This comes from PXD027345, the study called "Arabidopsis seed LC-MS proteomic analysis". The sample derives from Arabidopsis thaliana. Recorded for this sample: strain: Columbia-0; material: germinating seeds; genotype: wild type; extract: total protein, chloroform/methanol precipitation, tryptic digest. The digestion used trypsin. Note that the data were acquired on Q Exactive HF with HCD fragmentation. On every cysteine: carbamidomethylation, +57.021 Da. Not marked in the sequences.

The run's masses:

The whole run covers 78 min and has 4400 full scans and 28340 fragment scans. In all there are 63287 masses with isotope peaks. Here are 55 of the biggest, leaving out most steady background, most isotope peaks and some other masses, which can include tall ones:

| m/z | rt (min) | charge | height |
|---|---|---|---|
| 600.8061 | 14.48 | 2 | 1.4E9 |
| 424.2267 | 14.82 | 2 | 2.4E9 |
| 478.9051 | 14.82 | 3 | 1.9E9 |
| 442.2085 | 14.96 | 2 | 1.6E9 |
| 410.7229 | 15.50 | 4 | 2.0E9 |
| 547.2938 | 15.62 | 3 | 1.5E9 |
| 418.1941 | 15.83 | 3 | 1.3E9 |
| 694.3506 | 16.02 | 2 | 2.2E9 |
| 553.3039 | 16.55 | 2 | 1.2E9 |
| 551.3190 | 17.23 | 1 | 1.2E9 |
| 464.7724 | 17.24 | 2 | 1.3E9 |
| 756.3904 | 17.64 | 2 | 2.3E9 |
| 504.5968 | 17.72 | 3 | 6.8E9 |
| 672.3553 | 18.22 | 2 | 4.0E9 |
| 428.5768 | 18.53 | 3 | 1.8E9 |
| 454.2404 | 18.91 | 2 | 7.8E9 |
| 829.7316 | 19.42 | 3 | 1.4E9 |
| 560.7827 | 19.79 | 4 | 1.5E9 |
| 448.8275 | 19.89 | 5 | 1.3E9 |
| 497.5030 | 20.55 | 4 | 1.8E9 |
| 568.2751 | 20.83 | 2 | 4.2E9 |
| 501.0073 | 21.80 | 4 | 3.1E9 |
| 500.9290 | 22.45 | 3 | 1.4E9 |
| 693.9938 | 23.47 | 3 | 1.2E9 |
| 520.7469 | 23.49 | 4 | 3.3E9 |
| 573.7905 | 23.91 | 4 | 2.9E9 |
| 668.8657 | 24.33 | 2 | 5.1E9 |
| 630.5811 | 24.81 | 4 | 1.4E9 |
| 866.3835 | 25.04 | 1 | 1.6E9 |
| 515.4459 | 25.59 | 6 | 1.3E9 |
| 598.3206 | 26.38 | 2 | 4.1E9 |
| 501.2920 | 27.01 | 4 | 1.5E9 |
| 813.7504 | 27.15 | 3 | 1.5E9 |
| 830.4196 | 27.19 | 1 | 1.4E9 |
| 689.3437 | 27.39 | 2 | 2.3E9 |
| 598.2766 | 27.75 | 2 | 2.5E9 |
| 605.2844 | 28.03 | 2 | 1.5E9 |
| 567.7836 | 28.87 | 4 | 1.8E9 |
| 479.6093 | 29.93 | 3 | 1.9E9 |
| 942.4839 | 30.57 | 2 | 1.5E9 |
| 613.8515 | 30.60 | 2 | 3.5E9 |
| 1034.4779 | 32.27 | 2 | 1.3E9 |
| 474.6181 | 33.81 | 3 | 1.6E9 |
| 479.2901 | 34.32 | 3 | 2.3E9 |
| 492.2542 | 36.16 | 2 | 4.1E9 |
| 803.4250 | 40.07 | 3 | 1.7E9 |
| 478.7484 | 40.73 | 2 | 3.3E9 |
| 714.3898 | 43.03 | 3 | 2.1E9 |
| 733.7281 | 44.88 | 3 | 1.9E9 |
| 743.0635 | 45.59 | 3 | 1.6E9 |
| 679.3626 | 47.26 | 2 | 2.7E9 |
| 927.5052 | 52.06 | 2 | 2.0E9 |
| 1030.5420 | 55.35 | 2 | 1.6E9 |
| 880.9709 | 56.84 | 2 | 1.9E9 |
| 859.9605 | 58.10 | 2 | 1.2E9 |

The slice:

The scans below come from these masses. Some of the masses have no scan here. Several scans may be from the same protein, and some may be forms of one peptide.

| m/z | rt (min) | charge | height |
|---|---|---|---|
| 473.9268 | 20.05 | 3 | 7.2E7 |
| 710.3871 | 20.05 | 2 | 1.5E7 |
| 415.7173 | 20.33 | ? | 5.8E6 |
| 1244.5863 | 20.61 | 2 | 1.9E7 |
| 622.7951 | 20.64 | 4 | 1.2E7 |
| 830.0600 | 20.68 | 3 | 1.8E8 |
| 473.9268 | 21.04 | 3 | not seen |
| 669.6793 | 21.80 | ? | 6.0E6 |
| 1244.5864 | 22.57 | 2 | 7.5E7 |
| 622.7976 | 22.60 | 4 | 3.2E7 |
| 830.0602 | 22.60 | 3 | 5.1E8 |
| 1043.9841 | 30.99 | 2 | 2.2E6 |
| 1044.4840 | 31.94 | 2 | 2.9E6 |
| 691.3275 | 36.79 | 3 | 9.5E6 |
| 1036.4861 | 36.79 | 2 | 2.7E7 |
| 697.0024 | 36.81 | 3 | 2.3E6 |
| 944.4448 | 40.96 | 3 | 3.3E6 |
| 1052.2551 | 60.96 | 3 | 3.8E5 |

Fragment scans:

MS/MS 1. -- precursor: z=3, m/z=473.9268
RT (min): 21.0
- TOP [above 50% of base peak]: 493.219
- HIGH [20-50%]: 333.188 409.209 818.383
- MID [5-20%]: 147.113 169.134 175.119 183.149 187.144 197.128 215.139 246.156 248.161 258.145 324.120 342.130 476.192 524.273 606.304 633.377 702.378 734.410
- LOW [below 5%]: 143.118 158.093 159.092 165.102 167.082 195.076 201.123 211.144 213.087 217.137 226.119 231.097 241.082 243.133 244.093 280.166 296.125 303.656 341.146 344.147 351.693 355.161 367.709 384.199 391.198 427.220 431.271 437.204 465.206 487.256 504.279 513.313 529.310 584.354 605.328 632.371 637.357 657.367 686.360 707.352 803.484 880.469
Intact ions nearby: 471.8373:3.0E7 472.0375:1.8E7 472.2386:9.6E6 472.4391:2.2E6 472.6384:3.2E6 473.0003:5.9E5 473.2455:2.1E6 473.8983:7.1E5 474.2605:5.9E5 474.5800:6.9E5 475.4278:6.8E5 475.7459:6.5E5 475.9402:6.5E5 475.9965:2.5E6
Candidate sequences:
* KDQWKPIFETK (confidence 90%)
Marked peaks: {"y1": 147.113, "immonium W": 159.092, "b2-H2O": 226.119, "y2": 248.161, "b3-NH3": 355.161, "y6++": 367.709, "y4": 524.273, "y5": 637.357, "b5": 686.360, "y6": 734.410}

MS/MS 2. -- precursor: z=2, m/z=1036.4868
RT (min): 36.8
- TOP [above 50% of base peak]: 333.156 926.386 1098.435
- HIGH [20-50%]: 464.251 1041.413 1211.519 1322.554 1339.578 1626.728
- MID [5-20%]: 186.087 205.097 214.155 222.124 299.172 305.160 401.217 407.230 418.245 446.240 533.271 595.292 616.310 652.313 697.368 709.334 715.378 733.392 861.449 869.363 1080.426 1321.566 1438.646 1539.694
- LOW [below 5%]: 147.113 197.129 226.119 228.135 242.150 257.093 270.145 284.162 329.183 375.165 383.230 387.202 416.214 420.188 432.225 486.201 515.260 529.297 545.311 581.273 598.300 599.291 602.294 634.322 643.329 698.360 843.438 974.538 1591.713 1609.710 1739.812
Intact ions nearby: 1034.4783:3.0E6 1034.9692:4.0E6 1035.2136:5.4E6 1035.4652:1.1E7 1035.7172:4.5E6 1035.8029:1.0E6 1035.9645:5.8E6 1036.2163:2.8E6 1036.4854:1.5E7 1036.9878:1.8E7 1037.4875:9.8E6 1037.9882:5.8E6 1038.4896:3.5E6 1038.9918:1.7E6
Candidate sequences:
* FGQISTVQIGN[+0.9840]GCGGMGPYK (confidence 99%)
Marked peaks: {"y1": 147.113, "int. GQ": 186.087, "b2": 205.097, "int. QI-CO": 214.155, "int. VQ": 228.135, "int. QI": 242.150, "int. GQI": 299.172, "a3": 305.160, "int. QIS": 329.183, "b3": 333.156, "y3": 407.230, "int. STVQ": 416.214, "a4": 418.245, "b4": 446.240, "y4": 464.251, "b5-H2O": 515.260, "b5": 533.271, "y5": 595.292, "b6-H2O": 616.310, "b6": 634.322, "y6": 652.313, "y7": 709.334, "b7-H2O": 715.378, "b7": 733.392, "b8-H2O": 843.438, "b8": 861.449, "y8": 869.363, "y9": 926.386, "b9": 974.538, "y10": 1041.413, "y11": 1098.435, "y12": 1211.519, "y13-NH3": 1322.554, "y13": 1339.578, "y14": 1438.646, "y15": 1539.694, "y16-NH3": 1609.710, "y16": 1626.728, "y17": 1739.812}

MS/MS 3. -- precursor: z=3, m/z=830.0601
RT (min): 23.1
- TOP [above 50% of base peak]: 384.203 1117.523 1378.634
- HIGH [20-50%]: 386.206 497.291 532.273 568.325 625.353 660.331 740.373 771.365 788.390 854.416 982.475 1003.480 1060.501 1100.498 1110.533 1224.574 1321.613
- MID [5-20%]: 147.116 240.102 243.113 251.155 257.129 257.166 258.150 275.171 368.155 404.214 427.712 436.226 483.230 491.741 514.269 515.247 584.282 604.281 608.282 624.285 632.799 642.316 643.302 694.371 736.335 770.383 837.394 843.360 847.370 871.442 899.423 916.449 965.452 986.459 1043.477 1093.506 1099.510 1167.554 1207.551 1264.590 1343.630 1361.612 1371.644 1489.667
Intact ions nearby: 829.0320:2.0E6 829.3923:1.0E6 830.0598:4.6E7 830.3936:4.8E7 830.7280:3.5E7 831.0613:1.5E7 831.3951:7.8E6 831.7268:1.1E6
Candidate sequences:
* VFHLAGNNQQGGFGGSQQQQEQK at M+1 (confidence 90%)
Marked peaks: {"y2": 275.171, "b3": 384.203, "y3-H2O": 386.206, "y3": 404.214, "b4": 497.291, "y4-NH3": 515.247, "y4": 532.273, "b5": 568.325, "y11-NH3++": 624.285, "y11++": 632.799, "y5-H2O": 642.316, "y5-NH3": 643.302, "y5": 660.331, "y6-H2O": 770.383, "y6-NH3": 771.365, "y6": 788.390, "y7-NH3": 899.423, "y7": 916.449, "y8-NH3": 986.459, "y8": 1003.480, "y9-NH3": 1043.477, "y9": 1060.501, "y10-H2O": 1099.510, "y10-NH3": 1100.498, "y10": 1117.523, "y11": 1264.590, "y12": 1321.613, "y13-NH3": 1361.612, "y13": 1378.634, "y14-NH3": 1489.667}

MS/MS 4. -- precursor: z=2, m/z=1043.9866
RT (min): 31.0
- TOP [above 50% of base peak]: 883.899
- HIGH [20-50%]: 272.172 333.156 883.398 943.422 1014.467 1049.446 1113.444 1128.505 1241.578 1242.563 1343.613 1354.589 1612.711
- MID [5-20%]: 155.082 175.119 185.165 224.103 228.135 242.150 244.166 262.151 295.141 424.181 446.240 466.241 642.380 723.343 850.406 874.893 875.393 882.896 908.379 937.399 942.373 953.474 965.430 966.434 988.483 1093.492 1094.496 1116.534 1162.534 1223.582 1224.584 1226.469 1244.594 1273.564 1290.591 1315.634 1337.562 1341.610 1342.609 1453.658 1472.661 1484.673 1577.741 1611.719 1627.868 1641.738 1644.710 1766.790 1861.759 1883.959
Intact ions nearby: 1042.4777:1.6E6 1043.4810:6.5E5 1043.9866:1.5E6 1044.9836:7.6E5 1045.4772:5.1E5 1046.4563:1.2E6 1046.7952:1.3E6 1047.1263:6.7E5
Relative to scan 2, the neutral mass is about 15.00 Da heavier. The peaks in common include scan 2's b3 and b4. Moved by the same mass: that scan's y11 to 1113.444, y13 to 1354.589, y14 to 1453.658, y16 to 1641.738.
Candidate sequences:
* FGQISTVQIGNGCGGM[+15.9949]GPYK (confidence 90%)
Marked peaks: {"b3": 333.156, "b4": 446.240, "y9": 942.373, "y11-CH4SO": 1049.446, "y11": 1113.444, "y12-CH4SO": 1162.534, "y13-CH4SO": 1290.591, "y13-NH3": 1337.562, "y13": 1354.589, "y14": 1453.658, "y16-CH4SO": 1577.741, "y16": 1641.738}

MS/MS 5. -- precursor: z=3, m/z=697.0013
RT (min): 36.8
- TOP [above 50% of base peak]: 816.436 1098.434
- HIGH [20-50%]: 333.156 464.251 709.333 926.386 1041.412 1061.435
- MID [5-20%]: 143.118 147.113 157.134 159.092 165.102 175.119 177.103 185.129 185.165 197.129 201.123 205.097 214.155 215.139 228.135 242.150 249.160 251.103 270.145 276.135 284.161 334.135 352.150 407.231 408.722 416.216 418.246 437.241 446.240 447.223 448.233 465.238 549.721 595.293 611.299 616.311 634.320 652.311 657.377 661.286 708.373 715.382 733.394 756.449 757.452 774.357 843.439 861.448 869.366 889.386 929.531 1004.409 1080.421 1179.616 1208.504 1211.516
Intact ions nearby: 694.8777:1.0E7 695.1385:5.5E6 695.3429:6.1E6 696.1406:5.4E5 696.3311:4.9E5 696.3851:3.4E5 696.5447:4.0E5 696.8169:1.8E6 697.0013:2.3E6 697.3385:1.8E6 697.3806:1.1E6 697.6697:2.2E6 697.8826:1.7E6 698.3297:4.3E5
Candidate sequences:
* FGQISTVQIGNGCGGM[+15.9949]GPYK at M+2 (confidence 80%)
* FGQISTVQIGN[+0.9840]GCGGM[+15.9949]GPYK at M+1 (confidence 5%)
A deamidated peptide is hard to tell from a heavier isotope of the unmodified one.
Marked peaks under the best match: {"y1": 147.113, "a2": 177.103, "b2": 205.097, "b3": 333.156, "y3": 407.231, "a4": 418.246, "b4": 446.240, "y4-NH3": 447.223, "y4": 464.251, "b6-H2O": 616.311, "b6": 634.320, "b7-H2O": 715.382, "b7": 733.394, "b8-H2O": 843.439, "b8": 861.448}

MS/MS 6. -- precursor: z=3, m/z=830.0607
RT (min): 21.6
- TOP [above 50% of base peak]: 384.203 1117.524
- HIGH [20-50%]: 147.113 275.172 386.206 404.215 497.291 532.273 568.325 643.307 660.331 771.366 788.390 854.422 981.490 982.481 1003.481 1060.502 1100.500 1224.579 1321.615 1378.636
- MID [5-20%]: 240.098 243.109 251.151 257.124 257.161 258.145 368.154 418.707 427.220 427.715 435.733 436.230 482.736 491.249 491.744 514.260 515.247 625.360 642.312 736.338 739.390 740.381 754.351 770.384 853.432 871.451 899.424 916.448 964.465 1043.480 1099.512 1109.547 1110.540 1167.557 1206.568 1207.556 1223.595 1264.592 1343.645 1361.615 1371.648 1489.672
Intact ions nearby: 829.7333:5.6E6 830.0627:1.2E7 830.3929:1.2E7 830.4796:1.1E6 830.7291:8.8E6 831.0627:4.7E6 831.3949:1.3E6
Candidate sequences:
* VFHLAGNNQQGGFGGSQQQQEQK at M+1 (confidence 90%)
Marked peaks: {"y1": 147.113, "int. NQ": 243.109, "int. HL": 251.151, "int. QQ": 257.124, "y2-H2O": 257.161, "y2-NH3": 258.145, "y2": 275.172, "b3": 384.203, "y3-H2O": 386.206, "y3": 404.215, "b8-NH3++": 418.707, "b8++": 427.220, "b9-NH3++": 482.736, "b9++": 491.249, "b4": 497.291, "y4-H2O": 514.260, "y4-NH3": 515.247, "y4": 532.273, "b5": 568.325, "y5-NH3": 643.307, "y5": 660.331, "b7": 739.390, "y6-H2O": 770.384, "y6-NH3": 771.366, "y6": 788.390, "b8": 853.432, "y7-NH3": 899.424, "y7": 916.448, "b9-NH3": 964.465, "b9": 981.490, "y8": 1003.481, "y9-NH3": 1043.480, "y9": 1060.502, "y10-H2O": 1099.512, "y10-NH3": 1100.500, "b10": 1109.547, "y10": 1117.524, "b12-NH3": 1206.568, "b12": 1223.595, "y11": 1264.592, "y12": 1321.615, "y13-NH3": 1361.615, "y13": 1378.636, "y14-NH3": 1489.672}

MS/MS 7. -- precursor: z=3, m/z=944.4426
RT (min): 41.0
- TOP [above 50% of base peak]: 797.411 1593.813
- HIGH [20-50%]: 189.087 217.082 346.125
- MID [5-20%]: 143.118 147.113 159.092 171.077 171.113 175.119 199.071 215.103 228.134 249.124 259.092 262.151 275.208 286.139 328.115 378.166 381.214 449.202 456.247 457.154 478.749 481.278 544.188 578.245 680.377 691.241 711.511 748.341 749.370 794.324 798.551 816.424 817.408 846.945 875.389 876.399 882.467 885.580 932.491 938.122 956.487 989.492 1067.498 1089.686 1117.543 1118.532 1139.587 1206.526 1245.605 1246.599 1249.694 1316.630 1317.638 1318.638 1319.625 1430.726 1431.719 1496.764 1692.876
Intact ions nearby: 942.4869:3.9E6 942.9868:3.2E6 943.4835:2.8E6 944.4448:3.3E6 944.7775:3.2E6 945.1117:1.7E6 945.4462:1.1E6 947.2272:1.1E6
Candidate sequences:
* SEESEEYDVAVPSCCGFSSPLLIKK (confidence 99%)
Marked peaks: {"int. VA-CO": 143.118, "y1": 147.113, "int. VA": 171.113, "a2": 189.087, "b2-H2O": 199.071, "int. DV": 215.103, "b2": 217.082, "int. EE": 259.092, "y2": 275.208, "int. DVA": 286.139, "b3-H2O": 328.115, "b3": 346.125, "int. YDV": 378.166, "int. YDVA": 449.202, "b5-H2O": 544.188, "b6": 691.241, "y6": 711.511, "y14++": 797.411, "y7": 798.551, "y15++": 846.945, "y16++": 882.467, "y8": 885.580, "y11": 1249.694, "y13": 1496.764, "y14": 1593.813, "y15": 1692.876}

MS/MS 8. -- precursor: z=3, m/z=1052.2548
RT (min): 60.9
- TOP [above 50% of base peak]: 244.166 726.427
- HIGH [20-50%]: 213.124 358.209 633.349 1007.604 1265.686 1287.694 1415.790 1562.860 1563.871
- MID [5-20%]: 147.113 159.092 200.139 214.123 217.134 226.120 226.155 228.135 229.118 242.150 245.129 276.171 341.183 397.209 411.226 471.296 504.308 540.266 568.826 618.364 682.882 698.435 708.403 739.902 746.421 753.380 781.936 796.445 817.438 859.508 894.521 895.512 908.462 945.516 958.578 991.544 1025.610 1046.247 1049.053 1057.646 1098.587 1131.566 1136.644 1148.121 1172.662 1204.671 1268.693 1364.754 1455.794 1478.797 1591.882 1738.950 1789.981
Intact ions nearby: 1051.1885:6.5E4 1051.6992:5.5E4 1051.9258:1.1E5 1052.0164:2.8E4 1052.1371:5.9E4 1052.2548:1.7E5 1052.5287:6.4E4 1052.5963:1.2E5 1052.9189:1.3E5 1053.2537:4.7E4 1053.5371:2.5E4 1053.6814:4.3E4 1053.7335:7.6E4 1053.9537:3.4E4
Candidate sequences:
* RVGVNSIPAIEEVNIFKDDVVIQFINPK at M+1 (confidence 90%)
Marked peaks: {"y1": 147.113, "int. NI-CO": 200.139, "y2-H2O": 226.155, "int. NI": 228.135, "int. EV": 229.118, "int. IQ": 242.150, "y2": 244.166, "int. FK": 276.171, "y3-NH3": 341.183, "y3": 358.209, "int. PAIE": 411.226, "y4": 471.296, "b10++": 504.308, "int. PAIEE": 540.266, "b11++": 568.826, "y5": 618.364, "b12++": 633.349, "b13++": 682.882, "a7": 698.435, "y12++": 708.403, "b7": 726.427, "b14++": 739.902, "y6": 746.421, "y13++": 781.936, "b15++": 796.445, "y7": 859.508, "b9": 894.521, "y8": 958.578, "b18++": 991.544, "b10": 1007.604, "parent-NH3+++": 1046.247, "b19++": 1049.053, "y9": 1057.646, "b20++": 1098.587, "b11": 1136.644, "b21++": 1148.121, "y10": 1172.662, "b22++": 1204.671, "b12": 1265.686, "b23++": 1268.693, "y11": 1287.694, "b13": 1364.754, "y12": 1415.790, "b26++": 1455.794, "b14": 1478.797, "y13": 1562.860, "y13 isotope": 1563.871, "b15": 1591.882, "b16": 1738.950, "y15": 1789.981}

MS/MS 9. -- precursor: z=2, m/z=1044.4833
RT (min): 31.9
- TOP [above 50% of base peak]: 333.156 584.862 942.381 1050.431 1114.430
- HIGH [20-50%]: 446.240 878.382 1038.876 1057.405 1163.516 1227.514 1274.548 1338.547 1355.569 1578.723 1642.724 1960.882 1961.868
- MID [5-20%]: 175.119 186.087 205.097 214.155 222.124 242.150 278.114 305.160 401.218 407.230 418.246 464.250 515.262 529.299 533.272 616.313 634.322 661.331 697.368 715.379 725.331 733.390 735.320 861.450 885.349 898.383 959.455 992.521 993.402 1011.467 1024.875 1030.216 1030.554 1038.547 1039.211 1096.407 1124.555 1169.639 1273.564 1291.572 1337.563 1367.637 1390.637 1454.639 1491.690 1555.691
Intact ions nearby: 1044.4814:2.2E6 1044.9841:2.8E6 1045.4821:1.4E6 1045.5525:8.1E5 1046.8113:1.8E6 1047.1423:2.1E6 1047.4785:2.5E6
Relative to scan 4, this peptide measures about 0.99 Da heavier. Shared peaks include that scan's b3, b4 and y9. Moved by the same mass: scan 4's y11 to 1114.430, y13 to 1355.569, y14 to 1454.639, y16 to 1642.724.
Candidate sequences:
* FGQISTVQIGN[+0.9840]GCGGM[+15.9949]GPYK (confidence 99%)
Marked peaks: {"int. GQ": 186.087, "b2": 205.097, "int. QI-CO": 214.155, "int. QI": 242.150, "a3": 305.160, "b3": 333.156, "y3": 407.230, "a4": 418.246, "b4": 446.240, "y4": 464.250, "b5-H2O": 515.262, "b5": 533.272, "b6-H2O": 616.313, "b6": 634.322, "y7-CH4SO": 661.331, "b7-H2O": 715.379, "y7": 725.331, "b7": 733.390, "b8": 861.450, "y9-CH4SO": 878.382, "y9": 942.381, "y11-CH4SO": 1050.431, "y10": 1057.405, "y11": 1114.430, "y12-CH4SO": 1163.516, "y12": 1227.514, "y13-CH4SO": 1291.572, "y13-NH3": 1338.547, "y13": 1355.569, "y14-CH4SO": 1390.637, "y14": 1454.639, "y15-CH4SO": 1491.690, "y15": 1555.691, "y16-CH4SO": 1578.723, "y16": 1642.724}

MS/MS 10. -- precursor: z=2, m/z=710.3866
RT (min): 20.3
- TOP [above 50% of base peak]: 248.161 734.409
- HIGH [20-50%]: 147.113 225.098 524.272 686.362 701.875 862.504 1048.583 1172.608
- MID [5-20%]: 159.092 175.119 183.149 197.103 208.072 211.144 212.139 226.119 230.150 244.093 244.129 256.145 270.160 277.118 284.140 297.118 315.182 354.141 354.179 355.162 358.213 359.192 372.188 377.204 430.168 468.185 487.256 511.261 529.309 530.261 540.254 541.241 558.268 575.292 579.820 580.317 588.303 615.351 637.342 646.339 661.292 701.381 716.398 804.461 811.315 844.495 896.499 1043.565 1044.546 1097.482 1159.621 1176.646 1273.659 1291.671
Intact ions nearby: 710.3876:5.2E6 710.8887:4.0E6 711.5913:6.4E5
The same neutral mass as scan 1, in a different charge state. Shared peaks include that scan's b5, y1, y2, y4 and y6.
Candidate sequences:
* KDQWKPIFETK (confidence 99%)
Marked peaks: {"y1": 147.113, "immonium W": 159.092, "int. PI-CO": 183.149, "int. PI": 211.144, "b2-H2O": 226.119, "y2-H2O": 230.150, "int. DQ": 244.093, "b2": 244.129, "y2": 248.161, "int. FE": 277.118, "int. WK": 315.182, "b3-H2O": 354.179, "b3-NH3": 355.162, "int. PIF": 358.213, "y3-H2O": 359.192, "b3": 372.188, "y3": 377.204, "int. PIFE": 487.256, "y4": 524.272, "b4-H2O": 540.254, "b4-NH3": 541.241, "b4": 558.268, "y9-H2O++": 579.820, "y9-NH3++": 580.317, "int. PIFET": 588.303, "y10++": 646.339, "b5": 686.362, "parent-H2O++": 701.381, "parent-NH3++": 701.875, "y6-H2O": 716.398, "y6": 734.409, "y7-H2O": 844.495, "y7": 862.504, "b7": 896.499, "b8": 1043.565, "y8": 1048.583, "y9-NH3": 1159.621, "b9": 1172.608, "y9": 1176.646, "b10": 1273.659, "y10": 1291.671}

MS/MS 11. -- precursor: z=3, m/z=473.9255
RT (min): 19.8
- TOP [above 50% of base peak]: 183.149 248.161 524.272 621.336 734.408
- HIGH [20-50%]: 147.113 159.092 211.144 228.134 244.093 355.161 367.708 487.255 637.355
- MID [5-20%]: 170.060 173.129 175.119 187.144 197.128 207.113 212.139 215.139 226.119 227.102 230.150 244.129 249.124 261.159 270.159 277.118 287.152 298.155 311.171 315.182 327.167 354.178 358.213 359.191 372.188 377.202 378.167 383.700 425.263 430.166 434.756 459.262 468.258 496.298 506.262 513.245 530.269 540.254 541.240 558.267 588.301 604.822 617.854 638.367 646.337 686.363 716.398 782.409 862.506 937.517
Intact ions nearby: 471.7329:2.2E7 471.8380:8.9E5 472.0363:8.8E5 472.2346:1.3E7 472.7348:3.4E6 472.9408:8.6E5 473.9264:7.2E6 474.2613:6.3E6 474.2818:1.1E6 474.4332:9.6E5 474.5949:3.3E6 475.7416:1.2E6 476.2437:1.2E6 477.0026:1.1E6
The same precursor as scan 1. Shared peaks include that scan's b5, y1, y2, y4, y5, y6 and y6++.
Candidate sequences:
* KDQWKPIFETK (confidence 99%)
Marked peaks: {"y1": 147.113, "immonium W": 159.092, "int. PI-CO": 183.149, "int. PI": 211.144, "b2-H2O": 226.119, "b2-NH3": 227.102, "y2-H2O": 230.150, "int. DQ": 244.093, "b2": 244.129, "y2": 248.161, "int. FE-CO": 249.124, "int. IF": 261.159, "int. FE": 277.118, "int. WK": 315.182, "b3-H2O": 354.178, "b3-NH3": 355.161, "int. PIF": 358.213, "y3-H2O": 359.191, "y6++": 367.708, "b3": 372.188, "y3": 377.202, "int. FET": 378.167, "b6-NH3++": 383.700, "int. PIFE": 487.255, "y4-H2O": 506.262, "y4": 524.272, "a4": 530.269, "b4-H2O": 540.254, "b4-NH3": 541.240, "b4": 558.267, "int. PIFET": 588.301, "y5": 637.355, "y10++": 646.337, "b5": 686.363, "y6-H2O": 716.398, "y6": 734.408, "y7": 862.506}

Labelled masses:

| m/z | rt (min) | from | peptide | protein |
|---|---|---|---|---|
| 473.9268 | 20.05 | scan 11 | KDQWKPIFETK | At4g36700 |
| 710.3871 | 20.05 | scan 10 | KDQWKPIFETK | At4g36700 |
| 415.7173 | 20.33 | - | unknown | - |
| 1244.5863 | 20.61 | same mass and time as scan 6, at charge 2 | VFHLAGNNQQGGFGGSQQQQEQK at M+1 | CRC |
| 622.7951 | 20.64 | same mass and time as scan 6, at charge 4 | VFHLAGNNQQGGFGGSQQQQEQK at M+1 | CRC |
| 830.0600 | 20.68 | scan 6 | VFHLAGNNQQGGFGGSQQQQEQK at M+1 | CRC |
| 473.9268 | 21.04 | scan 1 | KDQWKPIFETK | At4g36700 |
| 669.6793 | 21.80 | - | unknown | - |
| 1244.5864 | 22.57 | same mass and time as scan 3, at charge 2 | VFHLAGNNQQGGFGGSQQQQEQK at M+1 | CRC |
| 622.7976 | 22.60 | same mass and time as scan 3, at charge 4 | VFHLAGNNQQGGFGGSQQQQEQK at M+1 | CRC |
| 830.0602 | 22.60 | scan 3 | VFHLAGNNQQGGFGGSQQQQEQK at M+1 | CRC |
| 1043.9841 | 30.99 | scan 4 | FGQISTVQIGNGCGGM[+15.9949]GPYK | At4g36700 |
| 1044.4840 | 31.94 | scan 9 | FGQISTVQIGN[+0.9840]GCGGM[+15.9949]GPYK | At4g36700 |
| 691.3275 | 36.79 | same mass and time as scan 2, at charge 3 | FGQISTVQIGN[+0.9840]GCGGMGPYK | At4g36700 |
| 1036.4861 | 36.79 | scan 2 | FGQISTVQIGN[+0.9840]GCGGMGPYK | At4g36700 |
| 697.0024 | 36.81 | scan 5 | FGQISTVQIGNGCGGM[+15.9949]GPYK at M+2 (uncertain) | At4g36700 |
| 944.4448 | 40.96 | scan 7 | SEESEEYDVAVPSCCGFSSPLLIKK | At4g36700 |
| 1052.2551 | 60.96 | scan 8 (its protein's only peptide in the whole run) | RVGVNSIPAIEEVNIFKDDVVIQFINPK at M+1 | At1g73230 (rests on one peptide) |

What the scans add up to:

- Scans 1, 2, 4, 5, 7, 9, 10 and 11: 3 peptides of Vicilin-like seed storage protein At4g36700 (At4g36700, F4JQG6). These scans cover residues 27-81 of its 522 residues.